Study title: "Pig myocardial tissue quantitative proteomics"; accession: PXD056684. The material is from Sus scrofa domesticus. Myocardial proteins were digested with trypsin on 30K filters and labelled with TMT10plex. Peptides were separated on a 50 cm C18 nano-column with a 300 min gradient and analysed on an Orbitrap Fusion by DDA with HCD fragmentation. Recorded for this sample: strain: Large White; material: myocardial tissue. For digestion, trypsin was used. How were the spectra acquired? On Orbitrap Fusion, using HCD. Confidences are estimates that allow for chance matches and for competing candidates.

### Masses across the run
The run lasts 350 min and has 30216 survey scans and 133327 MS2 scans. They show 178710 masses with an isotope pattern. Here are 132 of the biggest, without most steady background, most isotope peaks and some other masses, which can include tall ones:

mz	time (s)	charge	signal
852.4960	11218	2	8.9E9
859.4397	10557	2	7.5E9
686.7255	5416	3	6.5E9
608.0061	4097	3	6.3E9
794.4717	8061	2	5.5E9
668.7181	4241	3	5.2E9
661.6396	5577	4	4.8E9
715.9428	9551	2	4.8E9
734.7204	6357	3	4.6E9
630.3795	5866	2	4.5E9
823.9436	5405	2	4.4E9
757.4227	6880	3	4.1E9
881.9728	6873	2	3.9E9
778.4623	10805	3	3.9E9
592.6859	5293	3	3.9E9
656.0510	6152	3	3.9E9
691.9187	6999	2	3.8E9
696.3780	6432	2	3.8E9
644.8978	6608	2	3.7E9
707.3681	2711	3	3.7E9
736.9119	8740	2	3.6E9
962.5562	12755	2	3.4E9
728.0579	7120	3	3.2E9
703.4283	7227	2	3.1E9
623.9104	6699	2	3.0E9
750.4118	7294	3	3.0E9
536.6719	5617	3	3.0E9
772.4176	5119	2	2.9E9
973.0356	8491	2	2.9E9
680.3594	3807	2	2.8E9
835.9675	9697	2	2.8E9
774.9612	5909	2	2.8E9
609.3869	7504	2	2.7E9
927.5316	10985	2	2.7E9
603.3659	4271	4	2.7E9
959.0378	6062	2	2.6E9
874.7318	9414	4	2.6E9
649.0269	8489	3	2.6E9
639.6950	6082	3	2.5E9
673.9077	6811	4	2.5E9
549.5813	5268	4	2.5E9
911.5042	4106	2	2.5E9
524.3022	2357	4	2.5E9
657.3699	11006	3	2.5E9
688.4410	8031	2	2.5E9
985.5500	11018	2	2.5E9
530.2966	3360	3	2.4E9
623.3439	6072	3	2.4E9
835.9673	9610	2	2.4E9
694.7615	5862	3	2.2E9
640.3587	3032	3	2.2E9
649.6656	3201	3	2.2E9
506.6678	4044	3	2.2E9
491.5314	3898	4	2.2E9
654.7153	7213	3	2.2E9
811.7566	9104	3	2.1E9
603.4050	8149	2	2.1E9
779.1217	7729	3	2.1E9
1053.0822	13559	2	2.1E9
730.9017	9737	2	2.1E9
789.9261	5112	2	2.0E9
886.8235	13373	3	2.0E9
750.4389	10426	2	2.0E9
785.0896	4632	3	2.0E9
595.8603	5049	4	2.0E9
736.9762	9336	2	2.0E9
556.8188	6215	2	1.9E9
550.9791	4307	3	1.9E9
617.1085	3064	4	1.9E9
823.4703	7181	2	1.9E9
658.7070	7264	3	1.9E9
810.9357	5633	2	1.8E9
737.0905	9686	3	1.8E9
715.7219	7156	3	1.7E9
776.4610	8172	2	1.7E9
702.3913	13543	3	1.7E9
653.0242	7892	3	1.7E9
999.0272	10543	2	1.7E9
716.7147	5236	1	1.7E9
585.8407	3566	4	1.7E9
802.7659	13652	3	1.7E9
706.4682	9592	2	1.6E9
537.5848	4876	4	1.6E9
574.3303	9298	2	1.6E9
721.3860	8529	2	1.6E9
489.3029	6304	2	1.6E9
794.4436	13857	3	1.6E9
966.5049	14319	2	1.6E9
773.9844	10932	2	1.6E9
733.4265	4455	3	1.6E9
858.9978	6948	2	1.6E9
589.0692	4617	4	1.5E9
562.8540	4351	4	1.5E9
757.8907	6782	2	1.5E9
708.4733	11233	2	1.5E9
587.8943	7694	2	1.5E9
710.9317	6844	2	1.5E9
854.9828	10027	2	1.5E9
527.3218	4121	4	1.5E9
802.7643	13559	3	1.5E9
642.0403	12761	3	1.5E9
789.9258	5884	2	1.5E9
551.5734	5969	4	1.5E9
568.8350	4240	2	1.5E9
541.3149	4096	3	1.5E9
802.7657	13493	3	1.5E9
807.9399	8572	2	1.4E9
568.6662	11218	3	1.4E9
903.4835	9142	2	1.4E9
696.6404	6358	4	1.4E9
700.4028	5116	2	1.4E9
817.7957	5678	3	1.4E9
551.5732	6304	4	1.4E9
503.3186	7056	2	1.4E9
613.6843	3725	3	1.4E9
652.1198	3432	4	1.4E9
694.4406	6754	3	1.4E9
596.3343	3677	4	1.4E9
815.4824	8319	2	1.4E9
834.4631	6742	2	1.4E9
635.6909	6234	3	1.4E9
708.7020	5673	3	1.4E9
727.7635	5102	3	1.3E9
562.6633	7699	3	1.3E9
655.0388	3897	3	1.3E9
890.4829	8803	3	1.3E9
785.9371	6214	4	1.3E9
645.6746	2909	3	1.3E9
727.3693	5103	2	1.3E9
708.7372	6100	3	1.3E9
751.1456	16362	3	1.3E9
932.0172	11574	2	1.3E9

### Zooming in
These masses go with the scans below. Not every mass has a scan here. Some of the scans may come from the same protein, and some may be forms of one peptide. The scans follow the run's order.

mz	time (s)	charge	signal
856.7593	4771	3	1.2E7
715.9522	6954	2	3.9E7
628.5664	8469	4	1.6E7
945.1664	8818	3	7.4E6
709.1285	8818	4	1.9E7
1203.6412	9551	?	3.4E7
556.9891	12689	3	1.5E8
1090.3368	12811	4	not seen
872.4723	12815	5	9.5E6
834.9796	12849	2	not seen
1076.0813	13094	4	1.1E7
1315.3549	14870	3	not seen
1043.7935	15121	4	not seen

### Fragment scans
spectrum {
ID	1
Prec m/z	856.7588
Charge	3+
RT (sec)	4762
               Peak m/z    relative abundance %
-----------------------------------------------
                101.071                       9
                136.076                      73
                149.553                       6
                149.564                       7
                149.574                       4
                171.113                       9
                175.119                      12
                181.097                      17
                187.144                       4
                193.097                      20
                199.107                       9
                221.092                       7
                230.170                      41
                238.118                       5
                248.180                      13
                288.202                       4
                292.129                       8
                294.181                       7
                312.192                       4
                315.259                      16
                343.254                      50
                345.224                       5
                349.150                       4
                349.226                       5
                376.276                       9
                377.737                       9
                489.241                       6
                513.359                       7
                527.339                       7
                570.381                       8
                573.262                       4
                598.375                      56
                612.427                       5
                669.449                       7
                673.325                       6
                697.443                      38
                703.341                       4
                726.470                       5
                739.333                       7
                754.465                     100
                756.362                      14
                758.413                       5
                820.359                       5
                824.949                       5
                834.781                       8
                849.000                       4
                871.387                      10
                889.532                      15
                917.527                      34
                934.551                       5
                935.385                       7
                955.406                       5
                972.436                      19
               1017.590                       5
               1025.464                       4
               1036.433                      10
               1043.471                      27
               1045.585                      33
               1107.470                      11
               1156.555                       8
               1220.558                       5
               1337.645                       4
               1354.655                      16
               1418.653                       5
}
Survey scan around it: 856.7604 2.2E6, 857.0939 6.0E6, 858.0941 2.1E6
Ion assignments: 175.119 = y1, 181.097 = y2^2+, 489.241 = y3, 343.254 = b1, 527.339 = b3, 598.375 = b4, 697.443 = b5, 754.465 = b6, 917.527 = b7, 1045.585 = b8, 315.259 = a1, 570.381 = a4, 669.449 = a5, 726.470 = a6, 889.532 = a7, 1017.590 = a8, 171.113 = int(AV), 193.097 = int(GY-28), 199.107 = int(PT), 221.092 = int(GY), 292.129 = int(YQ), 294.181 = int(PTL-18), 312.192 = int(PTL), 349.150 = int(GYQ), 101.071 = imm Q, 136.076 = imm Y, 230.170 = tag ion
Top candidate: (tmt)-IPSAVGYQPTLATDM(ox)GTMQE(cam)R
Est. probability: 0.40
Also possible: (tmt)-IPSAVGYQPTLATDMGTM(ox)QE(cam)R (prob. 0.30); anything else (prob. 0.30)
Too few site-determining ions to place the modification firmly.
From: ATP synthase subunit beta (ATP5F1B, K7GLT8), if the peptide is right

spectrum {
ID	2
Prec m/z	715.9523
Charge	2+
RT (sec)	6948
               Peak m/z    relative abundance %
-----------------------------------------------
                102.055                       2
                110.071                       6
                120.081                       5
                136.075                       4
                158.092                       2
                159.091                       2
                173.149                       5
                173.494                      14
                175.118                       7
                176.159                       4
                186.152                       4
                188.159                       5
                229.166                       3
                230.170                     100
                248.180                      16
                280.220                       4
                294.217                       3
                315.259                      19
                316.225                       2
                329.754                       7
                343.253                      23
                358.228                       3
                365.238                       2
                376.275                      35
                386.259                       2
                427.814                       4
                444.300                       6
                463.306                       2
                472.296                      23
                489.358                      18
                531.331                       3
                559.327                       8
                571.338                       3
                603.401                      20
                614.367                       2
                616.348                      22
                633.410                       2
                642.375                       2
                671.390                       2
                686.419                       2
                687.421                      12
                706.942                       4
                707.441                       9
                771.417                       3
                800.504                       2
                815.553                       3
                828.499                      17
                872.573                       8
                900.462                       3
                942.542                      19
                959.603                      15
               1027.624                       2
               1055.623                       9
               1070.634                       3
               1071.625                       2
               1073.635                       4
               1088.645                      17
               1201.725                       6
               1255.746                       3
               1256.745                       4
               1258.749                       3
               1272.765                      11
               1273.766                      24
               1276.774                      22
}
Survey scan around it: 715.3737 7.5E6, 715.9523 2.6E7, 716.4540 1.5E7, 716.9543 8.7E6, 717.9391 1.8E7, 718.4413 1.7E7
Ion assignments: 376.275 = y1, 489.358 = y2, 603.401 = y3, 815.553 = y5, 872.573 = y6, 959.603 = y7, 1088.645 = y8, 343.253 = b1, 472.296 = b2, 559.327 = b3, 616.348 = b4, 828.499 = b6, 942.542 = b7, 1055.623 = b8, 1070.634 = y8-18, 1071.625 = y8-17, 315.259 = a1, 444.300 = a2, 531.331 = a3, 800.504 = a6, 706.942 = p-18^2+, 707.441 = p-17^2+, 102.055 = imm E, 230.170 = tag ion
Top candidate: (tmt)-IESGVINLK(tmt)
Est. probability: 0.99
From: ATP synthase subunit beta (ATP5F1B, K7GLT8)

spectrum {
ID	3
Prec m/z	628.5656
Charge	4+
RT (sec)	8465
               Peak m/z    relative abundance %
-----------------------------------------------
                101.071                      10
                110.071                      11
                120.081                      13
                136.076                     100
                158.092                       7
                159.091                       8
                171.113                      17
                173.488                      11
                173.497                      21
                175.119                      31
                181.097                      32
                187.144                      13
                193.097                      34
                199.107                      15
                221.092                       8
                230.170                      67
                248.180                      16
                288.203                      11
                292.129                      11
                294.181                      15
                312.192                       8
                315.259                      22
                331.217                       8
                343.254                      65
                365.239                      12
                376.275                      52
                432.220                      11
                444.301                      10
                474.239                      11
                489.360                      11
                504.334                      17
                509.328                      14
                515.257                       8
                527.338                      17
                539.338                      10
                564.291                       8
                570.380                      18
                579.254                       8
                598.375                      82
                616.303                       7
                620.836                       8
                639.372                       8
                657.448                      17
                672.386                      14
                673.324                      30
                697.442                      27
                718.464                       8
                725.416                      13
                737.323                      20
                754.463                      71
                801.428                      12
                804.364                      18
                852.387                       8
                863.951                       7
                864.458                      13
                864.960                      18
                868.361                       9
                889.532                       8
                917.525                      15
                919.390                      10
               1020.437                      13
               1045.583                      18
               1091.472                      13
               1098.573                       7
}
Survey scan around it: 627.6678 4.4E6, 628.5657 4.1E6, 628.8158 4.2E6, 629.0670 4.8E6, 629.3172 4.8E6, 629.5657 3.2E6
Ion assignments: 175.119 = y1, 432.220 = y3, 579.254 = y4, 737.323 = y6, 868.361 = y7, 343.254 = b1, 527.338 = b3, 598.375 = b4, 697.442 = b5, 754.463 = b6, 917.525 = b7, 1045.583 = b8, 158.092 = y1-17, 515.257 = y4-64, 616.303 = y5-64, 673.324 = y6-64, 804.364 = y7-64, 919.390 = y8-64, 1020.437 = y9-64, 1091.472 = y10-64, 509.328 = b3-18, 315.259 = a1, 570.380 = a4, 889.532 = a7, 171.113 = int(AV), 181.097 = int(PT-18), 193.097 = int(GY-28), 199.107 = int(PT), 221.092 = int(GY), 292.129 = int(YQ), 294.181 = int(PTL-18), 312.192 = int(PTL), 101.071 = imm Q, 136.076 = imm Y, 230.170 = tag ion
Top candidate: (tmt)-IPSAVGYQPTLATDMGTM(ox)QER
Est. probability: 0.99
From: ATP synthase subunit beta (ATP5F1B, K7GLT8)

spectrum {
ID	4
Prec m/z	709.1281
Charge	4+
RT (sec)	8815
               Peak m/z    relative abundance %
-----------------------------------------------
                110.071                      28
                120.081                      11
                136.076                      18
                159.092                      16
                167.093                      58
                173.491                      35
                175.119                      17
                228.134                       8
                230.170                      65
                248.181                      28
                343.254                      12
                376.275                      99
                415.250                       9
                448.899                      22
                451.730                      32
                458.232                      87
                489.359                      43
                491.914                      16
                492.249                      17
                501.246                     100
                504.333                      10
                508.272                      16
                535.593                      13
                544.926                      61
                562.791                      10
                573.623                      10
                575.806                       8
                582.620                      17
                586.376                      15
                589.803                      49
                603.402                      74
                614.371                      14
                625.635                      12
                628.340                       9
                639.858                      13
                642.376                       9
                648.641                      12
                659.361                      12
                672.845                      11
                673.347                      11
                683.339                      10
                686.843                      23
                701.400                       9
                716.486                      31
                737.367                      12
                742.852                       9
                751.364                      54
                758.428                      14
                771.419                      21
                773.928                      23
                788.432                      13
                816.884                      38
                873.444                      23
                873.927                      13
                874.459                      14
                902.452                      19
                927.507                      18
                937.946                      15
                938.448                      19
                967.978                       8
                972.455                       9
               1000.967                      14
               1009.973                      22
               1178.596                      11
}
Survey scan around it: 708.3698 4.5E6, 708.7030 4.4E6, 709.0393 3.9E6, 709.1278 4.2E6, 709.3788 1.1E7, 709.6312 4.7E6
Relative to scan 2, this peptide measures about 1402.59 Da heavier. Recurring here: that scan's y1, y2 and y3.
Ion assignments: 376.275 = y1, 489.359 = y2, 603.402 = y3, 716.486 = y4, 902.452 = b6, 451.730 = b6^2+, 508.272 = b7^2+, 1178.596 = b8, 589.803 = b8^2+, 686.843 = b9^2+, 458.232 = b9^3+, 751.364 = b10^2+, 501.246 = b10^3+, 816.884 = b11^2+, 544.926 = b11^3+, 582.620 = b12^3+, 937.946 = b13^2+, 625.635 = b13^3+, 1009.973 = b15^2+, 586.376 = y3-17, 742.852 = b10-17^2+, 972.455 = b14-18^2+, 1000.967 = b15-18^2+, 874.459 = a6, 228.134 = int(IN), 110.071 = imm H, 136.076 = imm Y, 230.170 = tag ion, 938.448 = b13^2+ M+1
Top candidate: (tmt)-TREGNDLYH(cam)EMIESGVINLK(tmt)
Est. probability: 0.90
From: ATP synthase subunit beta (ATP5F1B, K7GLT8)

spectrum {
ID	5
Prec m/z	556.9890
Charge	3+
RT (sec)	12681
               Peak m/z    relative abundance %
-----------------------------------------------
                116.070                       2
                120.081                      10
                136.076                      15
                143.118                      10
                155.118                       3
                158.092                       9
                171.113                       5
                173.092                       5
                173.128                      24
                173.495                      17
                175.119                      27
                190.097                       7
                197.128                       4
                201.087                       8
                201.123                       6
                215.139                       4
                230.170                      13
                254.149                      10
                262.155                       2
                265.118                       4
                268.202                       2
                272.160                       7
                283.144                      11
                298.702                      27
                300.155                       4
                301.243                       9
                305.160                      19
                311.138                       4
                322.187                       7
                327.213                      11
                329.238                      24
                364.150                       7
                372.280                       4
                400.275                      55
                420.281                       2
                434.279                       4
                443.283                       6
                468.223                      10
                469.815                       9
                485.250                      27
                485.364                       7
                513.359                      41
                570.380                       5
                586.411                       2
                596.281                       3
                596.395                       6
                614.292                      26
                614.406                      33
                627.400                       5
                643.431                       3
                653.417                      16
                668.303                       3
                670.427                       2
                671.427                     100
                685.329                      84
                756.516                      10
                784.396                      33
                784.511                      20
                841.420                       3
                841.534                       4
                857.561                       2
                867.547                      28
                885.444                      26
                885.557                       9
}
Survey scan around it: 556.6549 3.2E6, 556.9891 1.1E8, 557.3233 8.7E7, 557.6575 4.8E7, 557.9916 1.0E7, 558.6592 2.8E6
Ion assignments: 175.119 = y1, 322.187 = y2, 485.250 = y3, 614.292 = y4, 685.329 = y5, 784.396 = y6, 885.444 = y7, 329.238 = b1, 400.275 = b2, 513.359 = b3, 614.406 = b4, 671.427 = b5, 784.511 = b6, 885.557 = b7, 158.092 = y1-17, 305.160 = y2-17, 468.223 = y3-17, 596.281 = y4-18, 668.303 = y5-17, 596.395 = b4-18, 653.417 = b5-18, 867.547 = b7-18, 301.243 = a1, 372.280 = a2, 485.364 = a3, 586.411 = a4, 643.431 = a5, 756.516 = a6, 857.561 = a7, 143.118 = int(GL-28), 171.113 = int(GL), 173.092 = int(AE-28), 173.128 = int(TV-28), 197.128 = int(LT-18), 201.087 = int(AE), 201.123 = int(TV), 215.139 = int(LT), 254.149 = int(LTG-18), 272.160 = int(LTG), 283.144 = int(YF-28), 300.155 = int(VAE), 311.138 = int(YF), 364.150 = int(AEY), 120.081 = imm F, 136.076 = imm Y, 230.170 = tag ion
Top candidate: (tmt)-VALTGLTVAEYFR
Est. probability: 0.99
From: ATP synthase subunit beta (ATP5F1B, K7GLT8)

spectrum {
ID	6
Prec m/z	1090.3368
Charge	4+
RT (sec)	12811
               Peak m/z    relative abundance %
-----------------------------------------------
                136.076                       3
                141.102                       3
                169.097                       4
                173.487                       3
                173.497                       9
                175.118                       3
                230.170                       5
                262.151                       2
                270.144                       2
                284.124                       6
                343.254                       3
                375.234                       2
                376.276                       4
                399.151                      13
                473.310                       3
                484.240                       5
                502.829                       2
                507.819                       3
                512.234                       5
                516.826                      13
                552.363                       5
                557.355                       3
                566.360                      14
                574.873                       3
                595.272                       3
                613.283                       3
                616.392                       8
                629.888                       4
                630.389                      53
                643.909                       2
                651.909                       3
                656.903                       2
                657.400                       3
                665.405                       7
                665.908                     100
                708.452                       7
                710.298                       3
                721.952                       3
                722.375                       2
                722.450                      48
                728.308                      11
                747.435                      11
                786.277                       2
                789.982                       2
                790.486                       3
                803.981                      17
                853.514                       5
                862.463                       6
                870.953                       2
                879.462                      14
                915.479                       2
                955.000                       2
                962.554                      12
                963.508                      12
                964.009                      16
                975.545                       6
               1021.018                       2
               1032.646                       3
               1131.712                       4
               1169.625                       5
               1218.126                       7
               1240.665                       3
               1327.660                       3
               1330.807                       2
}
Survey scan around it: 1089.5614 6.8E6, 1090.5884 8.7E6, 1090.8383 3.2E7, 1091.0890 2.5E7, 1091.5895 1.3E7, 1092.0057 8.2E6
Ion assignments: 175.118 = y1, 262.151 = y2, 375.234 = y3, 747.435 = y7, 862.463 = y8, 975.545 = y9, 1169.625 = y10, 1240.665 = y11, 879.462 = y16^2+, 963.508 = y18^2+, 1021.018 = y19^2+, 473.310 = b5^2+, 1032.646 = b6, 516.826 = b6^2+, 1131.712 = b7, 566.360 = b7^2+, 630.389 = b8^2+, 1330.807 = b9, 665.908 = b9^2+, 722.450 = b10^2+, 803.981 = b11^2+, 853.514 = b12^2+, 870.953 = y16-17^2+, 955.000 = y18-17^2+, 507.819 = b6-18^2+, 557.355 = b7-18^2+, 656.903 = b9-18^2+, 657.400 = b9-17^2+, 141.102 = int(PA-28), 169.097 = int(PA), 270.144 = int(PAT), 284.124 = int(PAD), 399.151 = int(PADD), 512.234 = int(PADDL), 613.283 = int(PADDLT), 136.076 = imm Y, 230.170 = tag ion, 964.009 = y18^2+ M+1
Top candidate: (tmt)-K(tmt)GSITSVQAIYVPADDLTDPAPATTFAH(cam)LDATTVLSR
Est. probability: 0.90
From: ATP synthase subunit beta (ATP5F1B, K7GLT8)

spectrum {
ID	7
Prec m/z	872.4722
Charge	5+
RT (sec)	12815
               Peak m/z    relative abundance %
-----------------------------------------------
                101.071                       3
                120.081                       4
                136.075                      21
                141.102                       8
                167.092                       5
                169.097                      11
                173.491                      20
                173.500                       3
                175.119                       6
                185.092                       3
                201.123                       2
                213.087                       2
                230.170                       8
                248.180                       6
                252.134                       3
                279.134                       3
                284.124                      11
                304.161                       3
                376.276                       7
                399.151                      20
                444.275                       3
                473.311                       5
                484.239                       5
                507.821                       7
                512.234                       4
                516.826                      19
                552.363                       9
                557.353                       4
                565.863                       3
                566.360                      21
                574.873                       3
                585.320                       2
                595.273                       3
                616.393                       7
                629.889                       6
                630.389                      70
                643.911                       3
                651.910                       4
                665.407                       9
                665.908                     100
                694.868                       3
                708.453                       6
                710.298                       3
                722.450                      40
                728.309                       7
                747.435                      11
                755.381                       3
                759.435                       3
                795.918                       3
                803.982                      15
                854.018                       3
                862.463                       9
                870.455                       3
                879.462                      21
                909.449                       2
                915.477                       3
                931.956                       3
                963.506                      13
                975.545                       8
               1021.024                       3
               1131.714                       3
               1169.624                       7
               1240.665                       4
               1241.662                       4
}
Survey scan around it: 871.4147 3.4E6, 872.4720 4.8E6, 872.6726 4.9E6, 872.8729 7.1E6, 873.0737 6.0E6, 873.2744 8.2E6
Ion assignments: 175.119 = y1, 747.435 = y7, 862.463 = y8, 975.545 = y9, 1169.624 = y10, 585.320 = y10^2+, 1240.665 = y11, 879.462 = y16^2+, 963.506 = y18^2+, 1021.024 = y19^2+, 473.311 = b5^2+, 516.826 = b6^2+, 1131.714 = b7, 566.360 = b7^2+, 630.389 = b8^2+, 665.908 = b9^2+, 722.450 = b10^2+, 803.982 = b11^2+, 870.455 = y16-18^2+, 507.821 = b6-18^2+, 557.353 = b7-18^2+, 141.102 = int(PA-28), 169.097 = int(PA), 185.092 = int(DP-28), 201.123 = int(SI), 213.087 = int(DP), 284.124 = int(PAD), 399.151 = int(PADD), 512.234 = int(PADDL), 101.071 = imm Q, 120.081 = imm F, 136.075 = imm Y, 230.170 = tag ion, 1241.662 = y11 M+1
Top candidate: (tmt)-K(tmt)GSITSVQAIYVPADDLTDPAPATTFAH(cam)LDATTVLSR
Est. probability: 0.40
Also possible: anything else (prob. 0.60)
From: ATP synthase subunit beta (ATP5F1B, K7GLT8), if the peptide is right

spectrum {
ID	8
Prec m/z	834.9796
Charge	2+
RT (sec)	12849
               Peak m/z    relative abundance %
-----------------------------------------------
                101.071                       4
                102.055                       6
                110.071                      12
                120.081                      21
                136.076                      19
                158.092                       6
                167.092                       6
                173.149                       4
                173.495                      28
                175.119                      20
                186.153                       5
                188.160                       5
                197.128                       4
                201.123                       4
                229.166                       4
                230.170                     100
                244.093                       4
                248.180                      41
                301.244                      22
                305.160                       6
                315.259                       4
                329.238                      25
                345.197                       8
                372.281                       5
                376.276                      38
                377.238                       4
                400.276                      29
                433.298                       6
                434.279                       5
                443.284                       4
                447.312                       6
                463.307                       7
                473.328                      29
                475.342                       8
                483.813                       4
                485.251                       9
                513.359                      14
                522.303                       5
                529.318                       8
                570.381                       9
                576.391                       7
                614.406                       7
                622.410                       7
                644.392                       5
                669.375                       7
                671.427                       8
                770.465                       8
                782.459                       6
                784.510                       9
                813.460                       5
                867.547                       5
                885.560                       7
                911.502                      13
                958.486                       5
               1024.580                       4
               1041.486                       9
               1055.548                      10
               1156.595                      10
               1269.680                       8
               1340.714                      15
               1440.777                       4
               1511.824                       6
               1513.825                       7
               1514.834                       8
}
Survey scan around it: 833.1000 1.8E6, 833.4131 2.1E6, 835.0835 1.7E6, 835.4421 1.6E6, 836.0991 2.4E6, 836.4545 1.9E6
The same neutral mass as scan 5, at another charge, but 3 min later. Recurring here: that scan's b2, b3, b4, b5, b6, b7, y1 and y3.
Ion assignments: 175.119 = y1, 485.251 = y3, 1055.548 = y9, 1156.595 = y10, 1269.680 = y11, 1340.714 = y12, 329.238 = b1, 400.276 = b2, 513.359 = b3, 614.406 = b4, 671.427 = b5, 784.510 = b6, 885.560 = b7, 158.092 = y1-17, 305.160 = y2-17, 867.547 = b7-18, 301.244 = a1, 372.281 = a2, 102.055 = imm E, 120.081 = imm F, 136.076 = imm Y, 230.170 = tag ion
Top candidate: (tmt)-VALTGLTVAEYFR
Est. probability: 0.99
From: ATP synthase subunit beta (ATP5F1B, K7GLT8)

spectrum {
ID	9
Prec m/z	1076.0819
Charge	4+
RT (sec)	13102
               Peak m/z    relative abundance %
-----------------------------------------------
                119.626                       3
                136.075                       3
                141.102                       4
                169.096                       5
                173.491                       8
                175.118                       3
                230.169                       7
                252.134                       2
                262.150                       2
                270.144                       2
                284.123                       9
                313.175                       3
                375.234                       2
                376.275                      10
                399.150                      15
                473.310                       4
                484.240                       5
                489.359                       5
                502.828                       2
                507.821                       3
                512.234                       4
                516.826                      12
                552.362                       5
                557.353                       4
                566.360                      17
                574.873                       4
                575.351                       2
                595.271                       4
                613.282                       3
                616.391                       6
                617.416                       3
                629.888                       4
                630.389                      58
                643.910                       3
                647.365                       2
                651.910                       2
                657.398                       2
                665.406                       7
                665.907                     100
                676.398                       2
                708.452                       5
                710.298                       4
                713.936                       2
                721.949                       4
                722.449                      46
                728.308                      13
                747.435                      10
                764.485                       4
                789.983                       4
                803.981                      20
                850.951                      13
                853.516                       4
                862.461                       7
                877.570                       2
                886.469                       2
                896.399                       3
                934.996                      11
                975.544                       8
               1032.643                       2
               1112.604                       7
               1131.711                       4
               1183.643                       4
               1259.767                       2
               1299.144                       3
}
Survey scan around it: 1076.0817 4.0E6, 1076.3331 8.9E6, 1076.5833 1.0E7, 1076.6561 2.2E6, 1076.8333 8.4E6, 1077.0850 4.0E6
Compared with scan 6, the neutral mass is about 57.02 Da lighter. Shared peaks include scan 6's b11^2+, b12^2+, y1, y2, y3, y7, y8 and y9. Shifted by that mass, divided by the ion's charge: scan 6's y10 to 1112.604, y11 to 1183.643, y16^2+ to 850.951, y18^2+ to 934.996.
Ion assignments: 175.118 = y1, 262.150 = y2, 375.234 = y3, 575.351 = y5, 676.398 = y6, 747.435 = y7, 862.461 = y8, 975.544 = y9, 1112.604 = y10, 1183.643 = y11, 850.951 = y16^2+, 886.469 = y17^2+, 934.996 = y18^2+, 473.310 = b5^2+, 1032.643 = b6, 516.826 = b6^2+, 1131.711 = b7, 566.360 = b7^2+, 1259.767 = b8, 630.389 = b8^2+, 665.907 = b9^2+, 722.449 = b10^2+, 803.981 = b11^2+, 853.516 = b12^2+, 507.821 = b6-18^2+, 557.353 = b7-18^2+, 657.398 = b9-17^2+, 713.936 = b10-17^2+, 141.102 = int(PA-28), 169.096 = int(PA), 252.134 = int(PAT-18), 270.144 = int(PAT), 284.123 = int(PAD), 399.150 = int(PADD), 512.234 = int(PADDL), 613.282 = int(PADDLT), 136.075 = imm Y, 230.169 = tag ion
Top candidate: (tmt)-K(tmt)GSITSVQAIYVPADDLTDPAPATTFAHLDATTVLSR
Est. probability: 0.99
From: ATP synthase subunit beta (ATP5F1B, K7GLT8)

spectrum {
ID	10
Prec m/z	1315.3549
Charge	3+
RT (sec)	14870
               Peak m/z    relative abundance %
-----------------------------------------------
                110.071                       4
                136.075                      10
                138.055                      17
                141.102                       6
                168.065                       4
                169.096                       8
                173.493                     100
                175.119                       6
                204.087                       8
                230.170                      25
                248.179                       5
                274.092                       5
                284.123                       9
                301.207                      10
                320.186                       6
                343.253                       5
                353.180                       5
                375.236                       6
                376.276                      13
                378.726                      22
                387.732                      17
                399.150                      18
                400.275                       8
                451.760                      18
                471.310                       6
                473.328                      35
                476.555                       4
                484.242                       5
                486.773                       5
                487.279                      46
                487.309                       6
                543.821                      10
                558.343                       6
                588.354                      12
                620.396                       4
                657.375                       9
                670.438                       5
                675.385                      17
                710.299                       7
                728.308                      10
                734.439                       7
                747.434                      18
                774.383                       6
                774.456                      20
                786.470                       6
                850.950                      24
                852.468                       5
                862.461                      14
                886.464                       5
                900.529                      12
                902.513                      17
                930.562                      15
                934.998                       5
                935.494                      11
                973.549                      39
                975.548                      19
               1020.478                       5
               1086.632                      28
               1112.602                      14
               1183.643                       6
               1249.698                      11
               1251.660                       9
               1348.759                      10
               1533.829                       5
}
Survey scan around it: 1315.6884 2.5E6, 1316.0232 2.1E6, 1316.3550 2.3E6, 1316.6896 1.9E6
Against scan 9, the neutral mass is about 357.26 Da lighter. Shared peaks include that scan's y7, y8, y9, y10, y11, y16^2+, y17^2+ and y18^2+. Shifted by that mass: scan 9's b6 to 675.385 (b5 here), b7 to 774.456 (b6 here), b8 to 902.513 (b7 here).
Ion assignments: 175.119 = y1, 375.236 = y3, 747.434 = y7, 862.461 = y8, 975.548 = y9, 1112.602 = y10, 1183.643 = y11, 850.950 = y16^2+, 886.464 = y17^2+, 934.998 = y18^2+, 487.309 = b3, 588.354 = b4, 675.385 = b5, 774.456 = b6, 902.513 = b7, 973.549 = b8, 1086.632 = b9, 1249.698 = b10, 1348.759 = b11, 657.375 = b5-18, 284.123 = int(PAD), 399.150 = int(PADD), 110.071 = imm H, 136.075 = imm Y, 230.170 = tag ion, 935.494 = y18^2+ M+1
Top candidate: (tmt)-GSITSVQAIYVPADDLTDPAPATTFAHLDATTVLSR
Est. probability: 0.99
From: ATP synthase subunit beta (ATP5F1B, K7GLT8)

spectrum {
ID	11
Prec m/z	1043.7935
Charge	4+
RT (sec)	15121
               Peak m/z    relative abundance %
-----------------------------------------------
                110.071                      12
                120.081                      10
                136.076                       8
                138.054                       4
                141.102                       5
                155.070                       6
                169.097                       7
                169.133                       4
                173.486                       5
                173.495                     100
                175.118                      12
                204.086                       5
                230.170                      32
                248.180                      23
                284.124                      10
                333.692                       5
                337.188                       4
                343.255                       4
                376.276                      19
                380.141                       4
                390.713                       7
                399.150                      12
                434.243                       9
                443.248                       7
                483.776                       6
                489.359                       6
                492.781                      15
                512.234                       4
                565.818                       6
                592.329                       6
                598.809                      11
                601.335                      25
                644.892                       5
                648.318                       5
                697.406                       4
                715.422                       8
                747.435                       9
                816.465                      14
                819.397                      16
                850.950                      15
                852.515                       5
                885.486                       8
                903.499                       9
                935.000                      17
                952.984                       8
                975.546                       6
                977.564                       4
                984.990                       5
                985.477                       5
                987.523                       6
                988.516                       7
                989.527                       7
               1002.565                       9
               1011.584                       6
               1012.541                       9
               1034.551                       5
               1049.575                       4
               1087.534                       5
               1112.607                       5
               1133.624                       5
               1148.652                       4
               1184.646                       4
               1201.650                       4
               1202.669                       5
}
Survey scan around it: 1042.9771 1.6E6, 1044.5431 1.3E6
Ion assignments: 175.118 = y1, 747.435 = y7, 975.546 = y9, 1112.607 = y10, 592.329 = y11^2+, 850.950 = y16^2+, 935.000 = y18^2+, 715.422 = b4, 816.465 = b5, 903.499 = b6, 1002.565 = b7, 565.818 = b8^2+, 1201.650 = b9, 601.335 = b9^2+, 697.406 = b4-18, 885.486 = b6-18, 443.248 = b6-18^2+, 492.781 = b7-18^2+, 1184.646 = b9-17, 284.124 = int(PAD), 337.188 = int(PAPA), 399.150 = int(PADD), 512.234 = int(PADDL), 110.071 = imm H, 120.081 = imm F, 136.076 = imm Y, 230.170 = tag ion
Top candidate: (tmt)-K(succ)GSITSVQAIYVPADDLTDPAPATTFAHLDATTVLSR
Est. probability: 0.40
Also possible: anything else (prob. 0.60)
From: ATP synthase subunit beta (ATP5F1B, K7GLT8), if the peptide is right

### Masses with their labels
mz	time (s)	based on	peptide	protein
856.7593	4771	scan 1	(tmt)-IPSAVGYQPTLATDM(ox)GTMQE(cam)R (only a guess)	ATP5F1B, if the peptide is right
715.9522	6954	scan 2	(tmt)-IESGVINLK(tmt)	ATP5F1B
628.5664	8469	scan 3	(tmt)-IPSAVGYQPTLATDMGTM(ox)QER	ATP5F1B
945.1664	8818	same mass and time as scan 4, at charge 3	(tmt)-TREGNDLYH(cam)EMIESGVINLK(tmt)	ATP5F1B
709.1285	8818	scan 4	(tmt)-TREGNDLYH(cam)EMIESGVINLK(tmt)	ATP5F1B
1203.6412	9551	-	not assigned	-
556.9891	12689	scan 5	(tmt)-VALTGLTVAEYFR	ATP5F1B
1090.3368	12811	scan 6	(tmt)-K(tmt)GSITSVQAIYVPADDLTDPAPATTFAH(cam)LDATTVLSR	ATP5F1B
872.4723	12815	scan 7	(tmt)-K(tmt)GSITSVQAIYVPADDLTDPAPATTFAH(cam)LDATTVLSR (only a guess)	ATP5F1B, if the peptide is right
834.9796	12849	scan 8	(tmt)-VALTGLTVAEYFR	ATP5F1B
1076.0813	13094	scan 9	(tmt)-K(tmt)GSITSVQAIYVPADDLTDPAPATTFAHLDATTVLSR	ATP5F1B
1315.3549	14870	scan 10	(tmt)-GSITSVQAIYVPADDLTDPAPATTFAHLDATTVLSR	ATP5F1B
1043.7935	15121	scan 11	(tmt)-K(succ)GSITSVQAIYVPADDLTDPAPATTFAHLDATTVLSR (only a guess)	ATP5F1B, if the peptide is right

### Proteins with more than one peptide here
- Scans 2, 3, 4, 5, 6, 8, 9 and 10: 6 peptides of ATP synthase subunit beta (ATP5F1B, K7GLT8). These scans cover residues 282-301, 324-336, 367-387 and 393-429 of its 570 residues. Scans 1, 7 and 11 may belong here too.